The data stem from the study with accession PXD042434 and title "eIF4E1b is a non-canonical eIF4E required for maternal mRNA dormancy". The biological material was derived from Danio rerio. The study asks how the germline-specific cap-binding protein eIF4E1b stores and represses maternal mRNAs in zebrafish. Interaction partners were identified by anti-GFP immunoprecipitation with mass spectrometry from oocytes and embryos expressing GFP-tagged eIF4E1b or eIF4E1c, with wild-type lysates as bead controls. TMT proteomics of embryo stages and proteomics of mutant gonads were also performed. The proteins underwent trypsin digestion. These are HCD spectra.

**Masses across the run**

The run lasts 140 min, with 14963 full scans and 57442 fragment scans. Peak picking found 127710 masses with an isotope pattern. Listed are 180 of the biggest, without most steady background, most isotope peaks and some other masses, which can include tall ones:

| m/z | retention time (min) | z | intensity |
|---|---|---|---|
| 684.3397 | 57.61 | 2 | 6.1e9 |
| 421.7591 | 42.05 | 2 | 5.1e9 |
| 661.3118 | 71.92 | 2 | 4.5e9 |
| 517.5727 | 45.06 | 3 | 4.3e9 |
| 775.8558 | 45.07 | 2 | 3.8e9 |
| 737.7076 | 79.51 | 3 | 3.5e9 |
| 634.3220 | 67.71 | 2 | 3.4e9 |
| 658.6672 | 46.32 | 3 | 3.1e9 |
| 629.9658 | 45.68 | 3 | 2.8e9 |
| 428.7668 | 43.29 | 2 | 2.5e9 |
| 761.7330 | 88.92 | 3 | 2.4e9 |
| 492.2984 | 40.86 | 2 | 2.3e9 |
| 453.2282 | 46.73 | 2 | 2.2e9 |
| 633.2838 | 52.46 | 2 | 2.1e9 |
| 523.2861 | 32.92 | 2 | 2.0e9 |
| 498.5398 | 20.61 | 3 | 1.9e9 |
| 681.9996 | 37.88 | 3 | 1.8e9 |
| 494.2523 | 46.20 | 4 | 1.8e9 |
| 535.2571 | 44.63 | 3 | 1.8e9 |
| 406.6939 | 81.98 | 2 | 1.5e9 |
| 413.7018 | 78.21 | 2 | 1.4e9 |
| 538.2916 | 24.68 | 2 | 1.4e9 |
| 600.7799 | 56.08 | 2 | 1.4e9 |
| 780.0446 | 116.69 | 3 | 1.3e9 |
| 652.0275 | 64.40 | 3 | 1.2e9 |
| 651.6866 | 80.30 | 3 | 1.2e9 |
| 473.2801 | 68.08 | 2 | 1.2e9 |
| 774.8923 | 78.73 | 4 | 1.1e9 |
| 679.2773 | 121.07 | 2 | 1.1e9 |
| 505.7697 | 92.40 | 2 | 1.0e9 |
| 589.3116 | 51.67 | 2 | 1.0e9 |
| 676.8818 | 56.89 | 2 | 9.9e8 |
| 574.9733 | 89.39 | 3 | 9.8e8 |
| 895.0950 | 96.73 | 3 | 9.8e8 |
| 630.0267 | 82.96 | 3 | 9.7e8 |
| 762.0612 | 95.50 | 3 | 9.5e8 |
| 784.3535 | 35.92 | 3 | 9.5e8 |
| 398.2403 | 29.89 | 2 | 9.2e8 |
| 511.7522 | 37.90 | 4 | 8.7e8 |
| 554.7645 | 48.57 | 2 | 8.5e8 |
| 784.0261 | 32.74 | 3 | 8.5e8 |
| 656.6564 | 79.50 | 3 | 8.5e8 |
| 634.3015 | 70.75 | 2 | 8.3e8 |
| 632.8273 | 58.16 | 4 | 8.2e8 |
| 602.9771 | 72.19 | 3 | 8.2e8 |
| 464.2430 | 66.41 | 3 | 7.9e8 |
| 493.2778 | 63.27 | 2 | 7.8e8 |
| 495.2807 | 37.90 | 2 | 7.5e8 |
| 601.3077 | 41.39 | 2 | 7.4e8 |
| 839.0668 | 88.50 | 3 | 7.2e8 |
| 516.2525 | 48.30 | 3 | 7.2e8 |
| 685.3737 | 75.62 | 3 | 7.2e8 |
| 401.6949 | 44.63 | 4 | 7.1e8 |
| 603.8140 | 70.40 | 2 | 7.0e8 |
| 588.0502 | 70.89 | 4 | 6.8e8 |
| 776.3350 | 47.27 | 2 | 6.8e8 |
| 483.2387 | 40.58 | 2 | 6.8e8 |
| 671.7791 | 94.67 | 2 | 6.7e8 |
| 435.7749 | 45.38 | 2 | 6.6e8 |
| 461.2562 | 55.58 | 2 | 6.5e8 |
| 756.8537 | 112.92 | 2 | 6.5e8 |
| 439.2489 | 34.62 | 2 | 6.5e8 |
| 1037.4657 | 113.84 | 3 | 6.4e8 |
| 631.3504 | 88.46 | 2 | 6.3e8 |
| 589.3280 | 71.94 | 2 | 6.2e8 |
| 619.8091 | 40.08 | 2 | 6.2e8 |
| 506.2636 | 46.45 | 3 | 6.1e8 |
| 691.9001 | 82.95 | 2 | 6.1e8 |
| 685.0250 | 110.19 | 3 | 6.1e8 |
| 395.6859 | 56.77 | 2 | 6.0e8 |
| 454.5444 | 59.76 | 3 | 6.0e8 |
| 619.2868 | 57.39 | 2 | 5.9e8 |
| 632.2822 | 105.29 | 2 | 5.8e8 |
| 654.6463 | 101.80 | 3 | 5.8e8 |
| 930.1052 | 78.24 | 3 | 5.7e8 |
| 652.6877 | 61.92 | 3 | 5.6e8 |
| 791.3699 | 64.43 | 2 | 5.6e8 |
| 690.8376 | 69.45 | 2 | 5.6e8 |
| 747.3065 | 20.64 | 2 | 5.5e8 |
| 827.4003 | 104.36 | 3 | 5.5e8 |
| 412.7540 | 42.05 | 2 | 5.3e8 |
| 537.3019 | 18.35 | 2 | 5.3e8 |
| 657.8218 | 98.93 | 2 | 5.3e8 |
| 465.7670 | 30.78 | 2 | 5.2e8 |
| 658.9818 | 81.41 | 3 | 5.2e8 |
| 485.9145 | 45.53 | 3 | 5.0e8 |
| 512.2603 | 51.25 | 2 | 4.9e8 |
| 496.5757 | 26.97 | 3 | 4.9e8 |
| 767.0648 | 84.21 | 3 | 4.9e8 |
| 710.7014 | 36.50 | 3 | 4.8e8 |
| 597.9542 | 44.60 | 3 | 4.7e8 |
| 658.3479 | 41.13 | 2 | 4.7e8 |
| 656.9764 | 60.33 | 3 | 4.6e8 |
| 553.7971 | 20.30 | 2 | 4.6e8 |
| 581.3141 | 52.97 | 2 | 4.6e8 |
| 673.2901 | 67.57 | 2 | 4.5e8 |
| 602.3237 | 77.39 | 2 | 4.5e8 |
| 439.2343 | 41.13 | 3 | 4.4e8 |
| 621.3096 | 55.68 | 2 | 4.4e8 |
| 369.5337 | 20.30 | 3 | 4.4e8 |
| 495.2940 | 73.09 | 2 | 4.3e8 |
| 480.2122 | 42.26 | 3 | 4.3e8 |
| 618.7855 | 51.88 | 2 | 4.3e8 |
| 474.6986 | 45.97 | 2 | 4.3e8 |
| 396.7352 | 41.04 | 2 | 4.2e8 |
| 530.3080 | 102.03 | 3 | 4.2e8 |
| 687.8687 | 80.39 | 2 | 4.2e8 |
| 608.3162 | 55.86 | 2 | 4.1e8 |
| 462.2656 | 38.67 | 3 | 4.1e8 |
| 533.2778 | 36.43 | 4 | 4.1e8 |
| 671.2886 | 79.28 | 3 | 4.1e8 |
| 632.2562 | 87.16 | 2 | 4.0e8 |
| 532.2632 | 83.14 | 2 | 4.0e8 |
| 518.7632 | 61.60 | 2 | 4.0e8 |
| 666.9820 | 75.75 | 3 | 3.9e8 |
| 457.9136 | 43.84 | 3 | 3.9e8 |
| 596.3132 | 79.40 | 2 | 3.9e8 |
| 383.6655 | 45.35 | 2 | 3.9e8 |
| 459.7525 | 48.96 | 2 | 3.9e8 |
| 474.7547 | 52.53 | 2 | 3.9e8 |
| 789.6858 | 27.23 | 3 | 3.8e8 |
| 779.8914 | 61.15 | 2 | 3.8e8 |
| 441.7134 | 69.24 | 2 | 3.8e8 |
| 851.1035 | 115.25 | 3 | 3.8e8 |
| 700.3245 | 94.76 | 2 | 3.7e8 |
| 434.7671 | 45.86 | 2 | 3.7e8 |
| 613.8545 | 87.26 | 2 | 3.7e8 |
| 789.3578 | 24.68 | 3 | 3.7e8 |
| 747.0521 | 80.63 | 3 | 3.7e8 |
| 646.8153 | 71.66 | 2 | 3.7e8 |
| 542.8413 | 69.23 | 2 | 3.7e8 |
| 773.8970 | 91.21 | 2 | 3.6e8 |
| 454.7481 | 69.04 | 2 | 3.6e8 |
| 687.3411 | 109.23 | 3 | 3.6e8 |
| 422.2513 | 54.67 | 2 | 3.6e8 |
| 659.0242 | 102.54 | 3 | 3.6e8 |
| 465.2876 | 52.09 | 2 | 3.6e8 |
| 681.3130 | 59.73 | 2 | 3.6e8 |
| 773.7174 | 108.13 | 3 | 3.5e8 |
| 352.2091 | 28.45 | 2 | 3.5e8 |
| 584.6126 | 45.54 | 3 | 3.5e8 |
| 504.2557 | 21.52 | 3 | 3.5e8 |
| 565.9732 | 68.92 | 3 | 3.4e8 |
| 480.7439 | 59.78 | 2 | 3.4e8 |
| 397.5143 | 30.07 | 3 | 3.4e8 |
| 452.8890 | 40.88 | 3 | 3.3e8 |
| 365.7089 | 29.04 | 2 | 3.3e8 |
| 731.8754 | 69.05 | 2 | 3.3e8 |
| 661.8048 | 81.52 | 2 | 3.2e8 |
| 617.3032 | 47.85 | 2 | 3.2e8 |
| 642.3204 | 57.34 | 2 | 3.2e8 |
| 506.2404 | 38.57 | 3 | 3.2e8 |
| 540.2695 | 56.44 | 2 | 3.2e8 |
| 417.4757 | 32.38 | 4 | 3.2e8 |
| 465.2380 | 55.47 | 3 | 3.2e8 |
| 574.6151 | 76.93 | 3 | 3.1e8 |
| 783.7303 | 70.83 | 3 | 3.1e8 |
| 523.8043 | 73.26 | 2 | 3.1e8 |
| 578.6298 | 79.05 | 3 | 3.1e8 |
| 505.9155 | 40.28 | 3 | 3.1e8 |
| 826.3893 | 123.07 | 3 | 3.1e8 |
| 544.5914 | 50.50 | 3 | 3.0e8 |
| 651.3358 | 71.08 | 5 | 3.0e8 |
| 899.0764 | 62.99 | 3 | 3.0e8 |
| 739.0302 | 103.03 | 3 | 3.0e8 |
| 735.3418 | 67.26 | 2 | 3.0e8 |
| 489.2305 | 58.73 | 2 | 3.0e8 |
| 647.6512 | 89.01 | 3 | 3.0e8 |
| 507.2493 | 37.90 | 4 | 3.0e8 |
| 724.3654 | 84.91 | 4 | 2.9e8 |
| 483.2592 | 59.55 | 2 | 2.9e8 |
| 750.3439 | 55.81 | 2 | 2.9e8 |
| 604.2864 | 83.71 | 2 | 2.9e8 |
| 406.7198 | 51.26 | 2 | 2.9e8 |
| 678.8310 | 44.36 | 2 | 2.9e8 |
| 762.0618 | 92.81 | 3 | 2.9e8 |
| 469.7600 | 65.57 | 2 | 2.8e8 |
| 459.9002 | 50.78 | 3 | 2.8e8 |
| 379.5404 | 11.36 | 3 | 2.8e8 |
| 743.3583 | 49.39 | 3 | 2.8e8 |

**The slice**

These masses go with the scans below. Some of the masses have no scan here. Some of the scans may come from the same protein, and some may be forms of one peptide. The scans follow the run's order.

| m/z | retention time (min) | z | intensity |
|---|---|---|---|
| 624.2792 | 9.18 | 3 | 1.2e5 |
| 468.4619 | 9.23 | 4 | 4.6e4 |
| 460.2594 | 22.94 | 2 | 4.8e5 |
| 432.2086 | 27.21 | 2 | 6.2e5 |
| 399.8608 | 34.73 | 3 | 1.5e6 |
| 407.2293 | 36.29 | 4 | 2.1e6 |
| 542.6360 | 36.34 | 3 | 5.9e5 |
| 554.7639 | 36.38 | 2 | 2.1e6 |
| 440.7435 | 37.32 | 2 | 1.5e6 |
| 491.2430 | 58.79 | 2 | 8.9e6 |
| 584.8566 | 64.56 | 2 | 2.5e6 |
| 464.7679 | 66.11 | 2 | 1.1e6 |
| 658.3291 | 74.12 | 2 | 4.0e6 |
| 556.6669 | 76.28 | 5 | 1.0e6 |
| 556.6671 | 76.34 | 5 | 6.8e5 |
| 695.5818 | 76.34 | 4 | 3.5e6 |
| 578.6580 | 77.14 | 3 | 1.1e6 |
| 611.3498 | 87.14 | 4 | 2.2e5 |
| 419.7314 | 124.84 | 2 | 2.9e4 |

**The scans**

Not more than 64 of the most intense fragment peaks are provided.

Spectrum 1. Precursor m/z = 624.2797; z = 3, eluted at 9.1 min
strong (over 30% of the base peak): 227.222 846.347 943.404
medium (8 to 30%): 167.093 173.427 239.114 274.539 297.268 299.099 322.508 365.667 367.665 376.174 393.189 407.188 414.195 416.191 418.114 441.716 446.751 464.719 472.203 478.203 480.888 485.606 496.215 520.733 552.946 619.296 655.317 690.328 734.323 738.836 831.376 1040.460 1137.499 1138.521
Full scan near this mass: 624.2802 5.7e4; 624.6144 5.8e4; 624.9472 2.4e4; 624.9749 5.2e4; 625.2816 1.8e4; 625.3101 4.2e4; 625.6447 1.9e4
Leading candidate: THHKDDPPPPEDDENK
Certainty: probable, 90%
Fragment assignments:
  846.347 y7+
  943.404 y8+
  472.203 y8++
  1040.460 y9+
  520.733 y9++
  1137.499 y10+
  239.114 b2+
  376.174 b3+
  619.296 b5+
  734.323 b6+
  367.665 b6++
  831.376 b7+
  416.191 b7++
  464.719 b8++
  407.188 b7-H2O++
  496.215 int(HKDD)

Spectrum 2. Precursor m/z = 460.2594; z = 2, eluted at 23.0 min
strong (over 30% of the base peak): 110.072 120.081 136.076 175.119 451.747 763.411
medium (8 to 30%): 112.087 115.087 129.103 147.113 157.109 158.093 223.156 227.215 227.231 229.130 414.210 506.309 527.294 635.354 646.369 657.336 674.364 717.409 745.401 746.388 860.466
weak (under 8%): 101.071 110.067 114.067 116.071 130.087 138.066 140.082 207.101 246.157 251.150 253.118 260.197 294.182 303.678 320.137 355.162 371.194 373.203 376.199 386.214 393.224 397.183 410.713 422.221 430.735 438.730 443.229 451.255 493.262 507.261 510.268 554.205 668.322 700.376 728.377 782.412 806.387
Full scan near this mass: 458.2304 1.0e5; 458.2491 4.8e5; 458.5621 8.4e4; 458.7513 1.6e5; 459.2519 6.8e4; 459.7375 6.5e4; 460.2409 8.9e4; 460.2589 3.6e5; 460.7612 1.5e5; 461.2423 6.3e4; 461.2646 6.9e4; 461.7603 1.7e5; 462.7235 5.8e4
Leading candidate: RQEIFAR
Certainty: confident, 99%
Fragment assignments:
  175.119 y1+
  246.157 y2+
  393.224 y3+
  506.309 y4+
  635.354 y5+
  763.411 y6+
  414.210 b3+
  527.294 b4+
  674.364 b5+
  745.401 b6+
  373.203 b6++
  157.109 y1-H2O+
  158.093 y1-NH3+
  229.130 y2-NH3+
  376.199 y3-NH3+
  746.388 y6-NH3+
  397.183 b3-NH3+
  510.268 b4-NH3+
  657.336 b5-NH3+
  728.377 b6-NH3+
  386.214 a3+
  646.369 a5+
  717.409 a6+
  451.255 precursor-H2O++
  451.747 precursor-NH3++
  371.194 int(QEI)
  101.071 Q immonium
  112.087 R-NH3 immonium
  120.081 F immonium

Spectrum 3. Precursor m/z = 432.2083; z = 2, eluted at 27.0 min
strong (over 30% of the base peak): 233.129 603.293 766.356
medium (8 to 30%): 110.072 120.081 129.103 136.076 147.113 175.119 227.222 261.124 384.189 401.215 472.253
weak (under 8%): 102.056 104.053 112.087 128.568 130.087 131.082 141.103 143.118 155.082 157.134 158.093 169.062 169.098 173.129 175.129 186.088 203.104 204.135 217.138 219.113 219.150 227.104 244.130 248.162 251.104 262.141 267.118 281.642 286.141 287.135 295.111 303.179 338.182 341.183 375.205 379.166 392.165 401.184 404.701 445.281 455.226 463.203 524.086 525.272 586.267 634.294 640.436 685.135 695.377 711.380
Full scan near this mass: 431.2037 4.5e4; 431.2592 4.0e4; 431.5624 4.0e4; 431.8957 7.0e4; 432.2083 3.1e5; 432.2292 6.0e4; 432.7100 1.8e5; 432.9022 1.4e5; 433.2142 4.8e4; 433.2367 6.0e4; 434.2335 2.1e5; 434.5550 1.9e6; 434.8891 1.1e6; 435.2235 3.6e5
Leading candidate: PYMAPER
Certainty: confident, 99%
Fragment assignments:
  175.119 y1+
  401.215 y3+
  472.253 y4+
  603.293 y5+
  766.356 y6+
  261.124 b2+
  392.165 b3+
  463.203 b4+
  158.093 y1-NH3+
  287.135 y2-NH3+
  384.189 y3-NH3+
  455.226 y4-NH3+
  586.267 y5-NH3+
  233.129 a2+
  141.103 int(AP-CO)
  169.098 int(AP)
  227.104 int(PE)
  267.118 int(YM-CO)
  295.111 int(YM)
  102.056 E immonium
  104.053 M immonium
  112.087 R-NH3 immonium
  136.076 Y immonium

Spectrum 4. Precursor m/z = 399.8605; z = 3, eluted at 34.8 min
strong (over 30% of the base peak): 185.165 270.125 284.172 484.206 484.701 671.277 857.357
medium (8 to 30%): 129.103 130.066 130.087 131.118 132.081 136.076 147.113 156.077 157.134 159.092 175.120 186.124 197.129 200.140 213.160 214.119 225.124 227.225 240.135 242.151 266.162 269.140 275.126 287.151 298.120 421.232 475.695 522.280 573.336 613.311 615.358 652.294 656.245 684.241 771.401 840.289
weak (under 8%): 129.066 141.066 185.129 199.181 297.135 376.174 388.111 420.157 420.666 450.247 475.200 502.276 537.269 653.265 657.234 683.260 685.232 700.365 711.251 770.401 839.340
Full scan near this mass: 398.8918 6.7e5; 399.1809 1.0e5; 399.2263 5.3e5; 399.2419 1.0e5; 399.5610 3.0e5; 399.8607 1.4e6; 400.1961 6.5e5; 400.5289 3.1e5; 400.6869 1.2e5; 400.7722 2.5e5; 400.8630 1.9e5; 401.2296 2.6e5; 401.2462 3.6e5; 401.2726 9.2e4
Leading candidate: VIQWC[+45.9877]THHK
Certainty: probable, 90%
Fragment assignments:
  147.113 y1+
  284.172 y2+
  421.232 y3+
  522.280 y4+
  671.277 y5+
  857.357 y6+
  213.160 b2+
  129.103 y1-H2O+
  130.087 y1-NH3+
  266.162 y2-H2O+
  653.265 y5-H2O+
  839.340 y6-H2O+
  420.666 y6-NH3++
  484.206 y7-H2O++
  484.701 y7-NH3++
  185.165 a2+
  242.151 int(IQ)
  275.126 int(HH)
  376.174 int(THH)
  388.111 int(C[+45.9877]TH)
  159.092 W immonium

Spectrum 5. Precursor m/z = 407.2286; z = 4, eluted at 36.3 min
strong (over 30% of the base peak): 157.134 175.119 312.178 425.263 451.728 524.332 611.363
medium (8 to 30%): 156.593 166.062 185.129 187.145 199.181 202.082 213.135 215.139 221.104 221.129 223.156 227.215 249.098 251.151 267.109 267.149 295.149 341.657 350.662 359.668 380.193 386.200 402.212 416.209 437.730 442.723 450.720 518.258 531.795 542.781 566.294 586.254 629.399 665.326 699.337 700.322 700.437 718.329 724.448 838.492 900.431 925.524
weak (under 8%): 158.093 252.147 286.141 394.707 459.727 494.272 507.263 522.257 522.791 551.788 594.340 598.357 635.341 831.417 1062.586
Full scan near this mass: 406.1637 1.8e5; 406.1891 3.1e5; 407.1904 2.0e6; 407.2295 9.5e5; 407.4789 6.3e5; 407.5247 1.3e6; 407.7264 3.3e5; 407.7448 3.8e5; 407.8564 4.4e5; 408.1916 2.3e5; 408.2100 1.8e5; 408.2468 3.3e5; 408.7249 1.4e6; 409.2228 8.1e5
Leading candidate: ALEHLHSNLSVIHR
Certainty: confident, 99%
Fragment assignments:
  175.119 y1+
  312.178 y2+
  156.593 y2++
  425.263 y3+
  213.135 y3++
  524.332 y4+
  611.363 y5+
  724.448 y6+
  838.492 y7+
  925.524 y8+
  1062.586 y9+
  531.795 y9++
  185.129 b2+
  394.707 b7++
  451.728 b8++
  551.788 b10++
  158.093 y1-NH3+
  295.149 y2-NH3+
  594.340 y5-NH3+
  522.791 y9-H2O++
  442.723 b8-H2O++
  542.781 b10-H2O++
  157.134 a2+
  202.082 int(SN)
  223.156 int(HL-CO)
  249.098 int(EH-H2O)
  251.151 int(HL)
  267.109 int(EH)
  380.193 int(LEH)

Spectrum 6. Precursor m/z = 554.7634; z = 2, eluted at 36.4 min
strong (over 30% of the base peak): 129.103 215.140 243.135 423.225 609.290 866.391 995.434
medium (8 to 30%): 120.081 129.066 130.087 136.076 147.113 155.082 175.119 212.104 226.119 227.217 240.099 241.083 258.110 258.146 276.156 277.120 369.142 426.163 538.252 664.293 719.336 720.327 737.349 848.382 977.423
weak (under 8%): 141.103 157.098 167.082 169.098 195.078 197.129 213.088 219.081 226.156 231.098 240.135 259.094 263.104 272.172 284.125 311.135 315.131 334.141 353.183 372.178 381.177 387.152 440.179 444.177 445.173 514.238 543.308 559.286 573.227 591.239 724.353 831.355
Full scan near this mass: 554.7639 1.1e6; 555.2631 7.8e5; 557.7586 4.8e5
Leading candidate: IEEQADFEK
Certainty: confident, 99%
Fragment assignments:
  147.113 y1+
  276.156 y2+
  423.225 y3+
  538.252 y4+
  609.290 y5+
  737.349 y6+
  866.391 y7+
  995.434 y8+
  243.135 b2+
  372.178 b3+
  129.103 y1-H2O+
  130.087 y1-NH3+
  258.146 y2-H2O+
  719.336 y6-H2O+
  720.327 y6-NH3+
  848.382 y7-H2O+
  977.423 y8-H2O+
  215.140 a2+
  231.098 int(EE-CO)
  240.099 int(EQ-H2O)
  241.083 int(EE-H2O)
  258.110 int(EQ)
  259.094 int(EE)
  263.104 int(DF)
  277.120 int(FE)
  315.131 int(QAD)
  334.141 int(ADF)
  369.142 int(EEQ-H2O)
  387.152 int(EEQ)
  444.177 int(EQAD)
  120.081 F immonium

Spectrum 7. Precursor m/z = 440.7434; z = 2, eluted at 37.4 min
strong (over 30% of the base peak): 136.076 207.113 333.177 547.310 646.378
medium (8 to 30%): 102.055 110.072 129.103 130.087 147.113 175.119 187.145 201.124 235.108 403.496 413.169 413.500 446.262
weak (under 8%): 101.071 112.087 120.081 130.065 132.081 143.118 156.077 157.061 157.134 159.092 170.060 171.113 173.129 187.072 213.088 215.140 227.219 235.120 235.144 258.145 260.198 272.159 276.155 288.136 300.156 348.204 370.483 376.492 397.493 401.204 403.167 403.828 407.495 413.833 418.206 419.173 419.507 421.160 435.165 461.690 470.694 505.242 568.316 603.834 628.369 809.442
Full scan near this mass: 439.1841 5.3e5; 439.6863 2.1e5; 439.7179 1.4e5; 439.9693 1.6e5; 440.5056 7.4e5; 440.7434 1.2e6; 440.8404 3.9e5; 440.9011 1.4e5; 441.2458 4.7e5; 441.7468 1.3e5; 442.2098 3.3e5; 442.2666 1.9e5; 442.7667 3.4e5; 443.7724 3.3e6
Leading candidate: AYVTIGEK
Certainty: confident, 99%
Fragment assignments:
  147.113 y1+
  276.155 y2+
  333.177 y3+
  446.262 y4+
  547.310 y5+
  646.378 y6+
  809.442 y7+
  235.108 b2+
  129.103 y1-H2O+
  130.087 y1-NH3+
  258.145 y2-H2O+
  628.369 y6-H2O+
  207.113 a2+
  143.118 int(IG-CO)
  171.113 int(IG)
  173.129 int(VT-CO)
  187.072 int(GE)
  187.145 int(TI-CO)
  201.124 int(VT)
  215.140 int(TI)
  272.159 int(TIG)
  300.156 int(IGE)
  401.204 int(TIGE)
  102.055 E immonium
  136.076 Y immonium

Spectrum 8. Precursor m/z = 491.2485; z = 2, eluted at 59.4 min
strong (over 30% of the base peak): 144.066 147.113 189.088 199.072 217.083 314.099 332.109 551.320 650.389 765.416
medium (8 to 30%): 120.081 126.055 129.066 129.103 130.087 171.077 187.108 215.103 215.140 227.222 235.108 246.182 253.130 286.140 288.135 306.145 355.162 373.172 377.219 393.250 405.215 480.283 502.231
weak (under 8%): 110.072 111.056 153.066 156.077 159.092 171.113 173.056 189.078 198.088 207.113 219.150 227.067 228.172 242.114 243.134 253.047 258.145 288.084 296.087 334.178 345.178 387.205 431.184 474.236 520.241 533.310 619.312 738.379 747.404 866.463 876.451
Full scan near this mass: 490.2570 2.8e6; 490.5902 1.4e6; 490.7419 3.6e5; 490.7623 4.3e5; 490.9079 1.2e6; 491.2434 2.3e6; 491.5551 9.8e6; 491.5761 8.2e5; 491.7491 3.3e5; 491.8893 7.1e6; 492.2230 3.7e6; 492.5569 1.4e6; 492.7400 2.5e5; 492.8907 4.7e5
Leading candidate: DTDVASFVK
Certainty: confident, 99%
Fragment assignments:
  147.113 y1+
  246.182 y2+
  393.250 y3+
  480.283 y4+
  551.320 y5+
  650.389 y6+
  765.416 y7+
  866.463 y8+
  217.083 b2+
  332.109 b3+
  129.103 y1-H2O+
  130.087 y1-NH3+
  228.172 y2-H2O+
  533.310 y5-H2O+
  747.404 y7-H2O+
  199.072 b2-H2O+
  314.099 b3-H2O+
  189.088 a2+
  171.113 int(VA)
  187.108 int(DV-CO)
  207.113 int(SF-CO)
  215.103 int(DV)
  235.108 int(SF)
  258.145 int(VAS)
  286.140 int(DVA)
  288.135 int(ASF-H2O)
  306.145 int(ASF)
  334.178 int(SFV)
  373.172 int(DVAS)
  405.215 int(VASF)
  120.081 F immonium

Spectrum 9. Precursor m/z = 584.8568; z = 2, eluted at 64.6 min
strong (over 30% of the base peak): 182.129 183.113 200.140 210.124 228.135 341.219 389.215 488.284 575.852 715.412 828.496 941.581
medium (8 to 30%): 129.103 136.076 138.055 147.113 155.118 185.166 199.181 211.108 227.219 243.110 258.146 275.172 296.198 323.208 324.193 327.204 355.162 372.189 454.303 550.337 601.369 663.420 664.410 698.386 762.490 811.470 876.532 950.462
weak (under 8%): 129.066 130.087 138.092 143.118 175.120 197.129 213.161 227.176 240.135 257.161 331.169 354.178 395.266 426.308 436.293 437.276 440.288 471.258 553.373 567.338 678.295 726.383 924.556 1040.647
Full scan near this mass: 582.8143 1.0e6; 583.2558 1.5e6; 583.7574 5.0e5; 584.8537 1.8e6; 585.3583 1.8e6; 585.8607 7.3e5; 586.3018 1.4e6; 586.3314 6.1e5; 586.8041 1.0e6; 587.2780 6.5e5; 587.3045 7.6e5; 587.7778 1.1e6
Leading candidate: QVILNLVNQK
Certainty: confident, 99%
Fragment assignments:
  147.113 y1+
  275.172 y2+
  389.215 y3+
  488.284 y4+
  601.369 y5+
  715.412 y6+
  828.496 y7+
  941.581 y8+
  1040.647 y9+
  228.135 b2+
  341.219 b3+
  454.303 b4+
  129.103 y1-H2O+
  130.087 y1-NH3+
  257.161 y2-H2O+
  258.146 y2-NH3+
  372.189 y3-NH3+
  471.258 y4-NH3+
  698.386 y6-NH3+
  811.470 y7-NH3+
  924.556 y8-NH3+
  210.124 b2-H2O+
  211.108 b2-NH3+
  323.208 b3-H2O+
  324.193 b3-NH3+
  436.293 b4-H2O+
  437.276 b4-NH3+
  550.337 b5-H2O+
  663.420 b6-H2O+
  664.410 b6-NH3+
  762.490 b7-H2O+
  876.532 b8-H2O+
  200.140 a2+
  426.308 a4+
  575.852 precursor-H2O++
  185.166 int(VI-CO)
  199.181 int(IL-CO)
  213.161 int(VI)
  227.176 int(IL)
  243.110 int(NQ)
  327.204 int(NLV)
  440.288 int(VILN)

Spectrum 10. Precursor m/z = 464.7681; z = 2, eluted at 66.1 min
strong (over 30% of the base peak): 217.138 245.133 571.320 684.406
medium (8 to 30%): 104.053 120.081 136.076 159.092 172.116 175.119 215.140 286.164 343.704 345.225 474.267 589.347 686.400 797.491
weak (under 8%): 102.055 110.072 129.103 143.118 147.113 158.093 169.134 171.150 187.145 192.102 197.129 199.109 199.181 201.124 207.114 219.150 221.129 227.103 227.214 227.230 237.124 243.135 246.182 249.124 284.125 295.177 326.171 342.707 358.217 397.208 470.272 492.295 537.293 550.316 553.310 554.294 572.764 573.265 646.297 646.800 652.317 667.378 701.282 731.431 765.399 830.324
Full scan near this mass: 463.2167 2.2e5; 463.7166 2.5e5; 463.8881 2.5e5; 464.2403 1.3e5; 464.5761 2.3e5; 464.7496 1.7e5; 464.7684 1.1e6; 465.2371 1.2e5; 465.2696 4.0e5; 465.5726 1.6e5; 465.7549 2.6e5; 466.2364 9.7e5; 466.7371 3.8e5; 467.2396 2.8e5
Leading candidate: MLLPEGIR
Certainty: confident, 99%
Fragment assignments:
  175.119 y1+
  345.225 y3+
  474.267 y4+
  571.320 y5+
  286.164 y5++
  684.406 y6+
  342.707 y6++
  797.491 y7+
  245.133 b2+
  358.217 b3+
  158.093 y1-NH3+
  553.310 y5-H2O+
  554.294 y5-NH3+
  667.378 y6-NH3+
  217.138 a2+
  199.109 int(PE-CO)
  227.103 int(PE)
  284.125 int(PEG)
  397.208 int(LPEG)
  102.055 E immonium
  104.053 M immonium

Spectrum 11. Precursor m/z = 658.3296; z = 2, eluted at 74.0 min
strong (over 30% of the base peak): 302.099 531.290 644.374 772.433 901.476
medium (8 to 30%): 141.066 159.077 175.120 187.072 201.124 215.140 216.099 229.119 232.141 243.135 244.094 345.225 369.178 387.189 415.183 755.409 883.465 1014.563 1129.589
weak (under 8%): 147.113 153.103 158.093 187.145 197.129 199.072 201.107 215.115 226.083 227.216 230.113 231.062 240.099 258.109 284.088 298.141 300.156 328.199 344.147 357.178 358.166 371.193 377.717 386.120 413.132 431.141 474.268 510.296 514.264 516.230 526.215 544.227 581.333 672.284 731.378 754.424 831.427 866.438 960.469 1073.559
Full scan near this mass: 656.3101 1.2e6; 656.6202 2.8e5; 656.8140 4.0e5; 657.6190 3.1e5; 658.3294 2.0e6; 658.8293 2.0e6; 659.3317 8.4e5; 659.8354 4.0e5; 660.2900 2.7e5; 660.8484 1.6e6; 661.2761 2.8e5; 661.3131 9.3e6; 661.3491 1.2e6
Leading candidate: ADDLEQIGELGR
Certainty: confident, 99%
Fragment assignments:
  175.120 y1+
  232.141 y2+
  345.225 y3+
  474.268 y4+
  531.290 y5+
  644.374 y6+
  772.433 y7+
  901.476 y8+
  1014.563 y9+
  1129.589 y10+
  187.072 b2+
  302.099 b3+
  415.183 b4+
  544.227 b5+
  672.284 b6+
  158.093 y1-NH3+
  215.115 y2-NH3+
  328.199 y3-NH3+
  514.264 y5-NH3+
  754.424 y7-H2O+
  755.409 y7-NH3+
  377.717 y7-H2O++
  883.465 y8-H2O+
  284.088 b3-H2O+
  526.215 b5-H2O+
  159.077 a2+
  387.189 a4+
  516.230 a5+
  201.124 int(DL-CO)
  215.140 int(LE-CO)
  229.119 int(DL)
  230.113 int(EQ-CO)
  231.062 int(DD)
  240.099 int(EQ-H2O)
  243.135 int(LE)
  258.109 int(EQ)
  300.156 int(IGE)
  344.147 int(DDL)
  357.178 int(GELG)
  371.193 int(LEQ)

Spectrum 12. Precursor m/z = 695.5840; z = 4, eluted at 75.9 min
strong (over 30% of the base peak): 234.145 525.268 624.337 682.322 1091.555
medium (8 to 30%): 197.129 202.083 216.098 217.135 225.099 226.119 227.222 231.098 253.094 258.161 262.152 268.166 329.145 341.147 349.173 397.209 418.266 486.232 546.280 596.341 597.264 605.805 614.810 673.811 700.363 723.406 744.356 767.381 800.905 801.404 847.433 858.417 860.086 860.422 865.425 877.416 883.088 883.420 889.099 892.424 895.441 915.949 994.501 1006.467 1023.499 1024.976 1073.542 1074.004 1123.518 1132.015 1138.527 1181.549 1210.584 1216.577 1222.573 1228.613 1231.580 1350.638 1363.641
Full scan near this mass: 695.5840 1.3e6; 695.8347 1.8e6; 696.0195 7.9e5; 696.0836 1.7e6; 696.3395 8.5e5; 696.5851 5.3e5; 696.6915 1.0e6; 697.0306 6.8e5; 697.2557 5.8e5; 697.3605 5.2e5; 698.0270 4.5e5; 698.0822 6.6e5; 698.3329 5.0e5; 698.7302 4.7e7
Leading candidate: NSTERPTYTELMQHPFFTLHDSK
Certainty: confident, 99%
Fragment assignments:
  234.145 y2+
  349.173 y3+
  486.232 y4+
  700.363 y6+
  847.433 y7+
  994.501 y8+
  1091.555 y9+
  546.280 y9++
  1228.613 y10+
  614.810 y10++
  744.356 y12++
  800.905 y13++
  865.425 y14++
  915.949 y15++
  860.086 y21+++
  889.099 y22+++
  202.083 b2+
  1073.542 y9-H2O+
  605.805 y10-H2O++
  801.404 y13++ iso1
  860.422 y21+++ iso1

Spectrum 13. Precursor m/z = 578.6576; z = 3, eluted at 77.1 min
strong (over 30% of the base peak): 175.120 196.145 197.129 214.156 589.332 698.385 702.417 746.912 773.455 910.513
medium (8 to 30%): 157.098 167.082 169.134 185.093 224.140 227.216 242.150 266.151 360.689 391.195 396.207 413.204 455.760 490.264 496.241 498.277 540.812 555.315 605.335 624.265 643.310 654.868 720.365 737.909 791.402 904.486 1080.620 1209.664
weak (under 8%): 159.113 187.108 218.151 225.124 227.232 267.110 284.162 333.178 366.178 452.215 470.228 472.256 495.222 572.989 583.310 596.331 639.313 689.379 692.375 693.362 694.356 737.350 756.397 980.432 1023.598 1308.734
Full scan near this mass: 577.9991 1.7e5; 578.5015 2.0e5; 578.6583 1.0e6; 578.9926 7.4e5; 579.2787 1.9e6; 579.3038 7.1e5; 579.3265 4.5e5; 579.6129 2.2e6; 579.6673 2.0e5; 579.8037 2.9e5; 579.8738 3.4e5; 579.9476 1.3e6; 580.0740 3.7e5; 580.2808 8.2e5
Leading candidate: QLPSVEGLHAIVVTDR
Certainty: confident, 99%
Fragment assignments:
  175.120 y1+
  391.195 y3+
  490.264 y4+
  589.332 y5+
  702.417 y6+
  773.455 y7+
  910.513 y8+
  455.760 y8++
  1023.598 y9+
  1080.620 y10+
  540.812 y10++
  1209.664 y11+
  605.335 y11++
  1308.734 y12+
  654.868 y12++
  698.385 y13++
  746.912 y14++
  498.277 y14+++
  242.150 b2+
  472.256 y4-H2O+
  596.331 y11-H2O++
  689.379 y13-H2O++
  737.909 y14-H2O++
  224.140 b2-H2O+
  225.124 b2-NH3+
  693.362 b7-H2O+
  214.156 a2+
  157.098 int(PS-CO)
  159.113 int(SV-CO)
  167.082 int(PS-H2O)
  185.093 int(PS)
  187.108 int(SV)
  266.151 int(PSV-H2O)
  284.162 int(PSV)
  413.204 int(PSVE)
  470.228 int(PSVEG)
  583.310 int(PSVEGL)
Likely also present: EHVEEINELFYDAK/3 at m/z 579.28, with y2+ 218.151, b2+ 267.110, y3+ 333.178, b3+ 366.178, b4+ 495.222, y4+ 496.241, b5+ 624.265, y5+ 643.310, b6+ 737.350, y6+ 756.397, b8+ 980.432

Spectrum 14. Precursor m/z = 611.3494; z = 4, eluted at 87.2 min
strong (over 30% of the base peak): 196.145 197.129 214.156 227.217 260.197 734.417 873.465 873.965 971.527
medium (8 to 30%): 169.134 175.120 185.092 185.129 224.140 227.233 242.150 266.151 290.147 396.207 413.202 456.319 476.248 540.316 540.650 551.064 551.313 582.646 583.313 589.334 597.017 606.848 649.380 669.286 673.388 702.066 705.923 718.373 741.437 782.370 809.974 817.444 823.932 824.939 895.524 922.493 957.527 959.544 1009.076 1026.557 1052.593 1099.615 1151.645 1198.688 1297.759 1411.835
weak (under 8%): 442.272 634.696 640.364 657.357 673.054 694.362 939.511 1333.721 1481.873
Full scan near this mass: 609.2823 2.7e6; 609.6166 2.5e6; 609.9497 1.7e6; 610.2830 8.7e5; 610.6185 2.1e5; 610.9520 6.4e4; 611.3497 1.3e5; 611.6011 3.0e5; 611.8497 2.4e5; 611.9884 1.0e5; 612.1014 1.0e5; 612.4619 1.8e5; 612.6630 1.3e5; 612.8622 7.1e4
Compared with scan 13, this peptide measures about 708.42 Da heavier. Recurring here: scan 13's b2+. Moved by the same mass, divided by the ion's charge: that scan's y3+ to 1099.615 (y10+ here), y4+ to 1198.688 (y11+ here), y5+ to 1297.759 (y12+ here), y7+ to 1481.873 (y14+ here), y8++ to 809.974 (y15++ here).
Leading candidate: QLPSVEGLHAIVVTDRDGVPVIK
Certainty: confident, 99%
Fragment assignments:
  260.197 y2+
  456.319 y4+
  442.272 y8++
  1099.615 y10+
  1198.688 y11+
  1297.759 y12+
  649.380 y12++
  705.923 y13++
  1481.873 y14+
  741.437 y14++
  809.974 y15++
  540.316 y15+++
  597.017 y17+++
  959.544 y18++
  1009.076 y19++
  673.054 y19+++
  1052.593 y20++
  702.066 y20+++
  734.417 y21+++
  551.064 y21++++
  242.150 b2+
  224.140 b2-H2O+
  214.156 a2+
  606.848 precursor-H2O++++
  413.202 int(PSVE)
  583.313 int(PSVEGL)
  540.650 y15+++ iso1
  551.313 y21++++ iso1
  673.388 y19+++ iso1

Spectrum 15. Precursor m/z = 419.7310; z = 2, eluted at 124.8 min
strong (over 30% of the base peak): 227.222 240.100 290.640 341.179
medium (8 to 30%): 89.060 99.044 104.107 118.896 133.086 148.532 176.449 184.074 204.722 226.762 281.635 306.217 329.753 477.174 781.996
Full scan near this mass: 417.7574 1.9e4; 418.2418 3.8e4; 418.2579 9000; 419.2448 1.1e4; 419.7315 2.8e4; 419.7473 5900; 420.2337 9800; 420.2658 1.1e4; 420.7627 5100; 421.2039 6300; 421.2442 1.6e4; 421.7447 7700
Leading candidate: unknown

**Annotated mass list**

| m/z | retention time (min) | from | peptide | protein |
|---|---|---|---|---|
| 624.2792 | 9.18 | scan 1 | THHKDDPPPPEDDENK | skp1 |
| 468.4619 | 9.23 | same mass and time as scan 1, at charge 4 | THHKDDPPPPEDDENK | skp1 |
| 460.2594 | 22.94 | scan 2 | RQEIFAR | ascc3 |
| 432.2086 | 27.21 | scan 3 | PYMAPER | map2k6 |
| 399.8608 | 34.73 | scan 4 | VIQWC[+45.9877]THHK | skp1 |
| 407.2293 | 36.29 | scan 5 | ALEHLHSNLSVIHR | map2k6 |
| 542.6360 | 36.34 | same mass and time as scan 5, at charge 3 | ALEHLHSNLSVIHR | map2k6 |
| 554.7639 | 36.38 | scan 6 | IEEQADFEK | sacm1la (or a close relative) |
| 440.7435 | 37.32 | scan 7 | AYVTIGEK | map2k6 |
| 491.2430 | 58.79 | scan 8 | DTDVASFVK | map2k6 |
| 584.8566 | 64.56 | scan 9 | QVILNLVNQK | sacm1la (or a close relative) |
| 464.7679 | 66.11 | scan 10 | MLLPEGIR | ascc3 |
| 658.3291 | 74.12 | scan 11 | ADDLEQIGELGR | map2k6 |
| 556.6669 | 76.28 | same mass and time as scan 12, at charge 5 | NSTERPTYTELMQHPFFTLHDSK | map2k6 |
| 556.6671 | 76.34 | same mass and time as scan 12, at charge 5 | NSTERPTYTELMQHPFFTLHDSK | map2k6 |
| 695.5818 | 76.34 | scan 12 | NSTERPTYTELMQHPFFTLHDSK | map2k6 |
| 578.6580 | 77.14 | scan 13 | QLPSVEGLHAIVVTDR | lamtor3 |
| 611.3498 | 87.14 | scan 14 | QLPSVEGLHAIVVTDRDGVPVIK | lamtor3 |
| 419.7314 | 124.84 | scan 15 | unassigned | - |

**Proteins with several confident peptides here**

- Scans 1 and 4: 2 peptides of S-phase kinase-associated protein 1 (skp1, Q6PBY8). These scans cover residues 58-78 of its 163 residues.
- Scans 2 and 10: 2 peptides of Activating signal cointegrator 1 complex subunit 3 (ascc3, A0AC58HIH5). These scans cover residues 36-42 and 425-432 of its 2203 residues.
- Scans 3, 5, 7, 8, 11 and 12: 6 peptides of Dual specificity mitogen-activated protein kinase kinase 6 (map2k6, Q9DGE0). These scans cover residues 64-71, 77-88, 192-205, 245-251 and 325-356 of its 361 residues.
- Scans 6 and 9: 2 peptides of Phosphatidylinositol-3-phosphatase SAC1-A (sacm1la, A4VCH0). These scans cover residues 301-310 and 423-431 of its 586 residues. Each could also come from a close relative.
- Scans 13 and 14: 2 peptides of Ragulator complex protein LAMTOR3 (lamtor3, B8JJN5). These scans cover residues 26-48 of its 138 residues.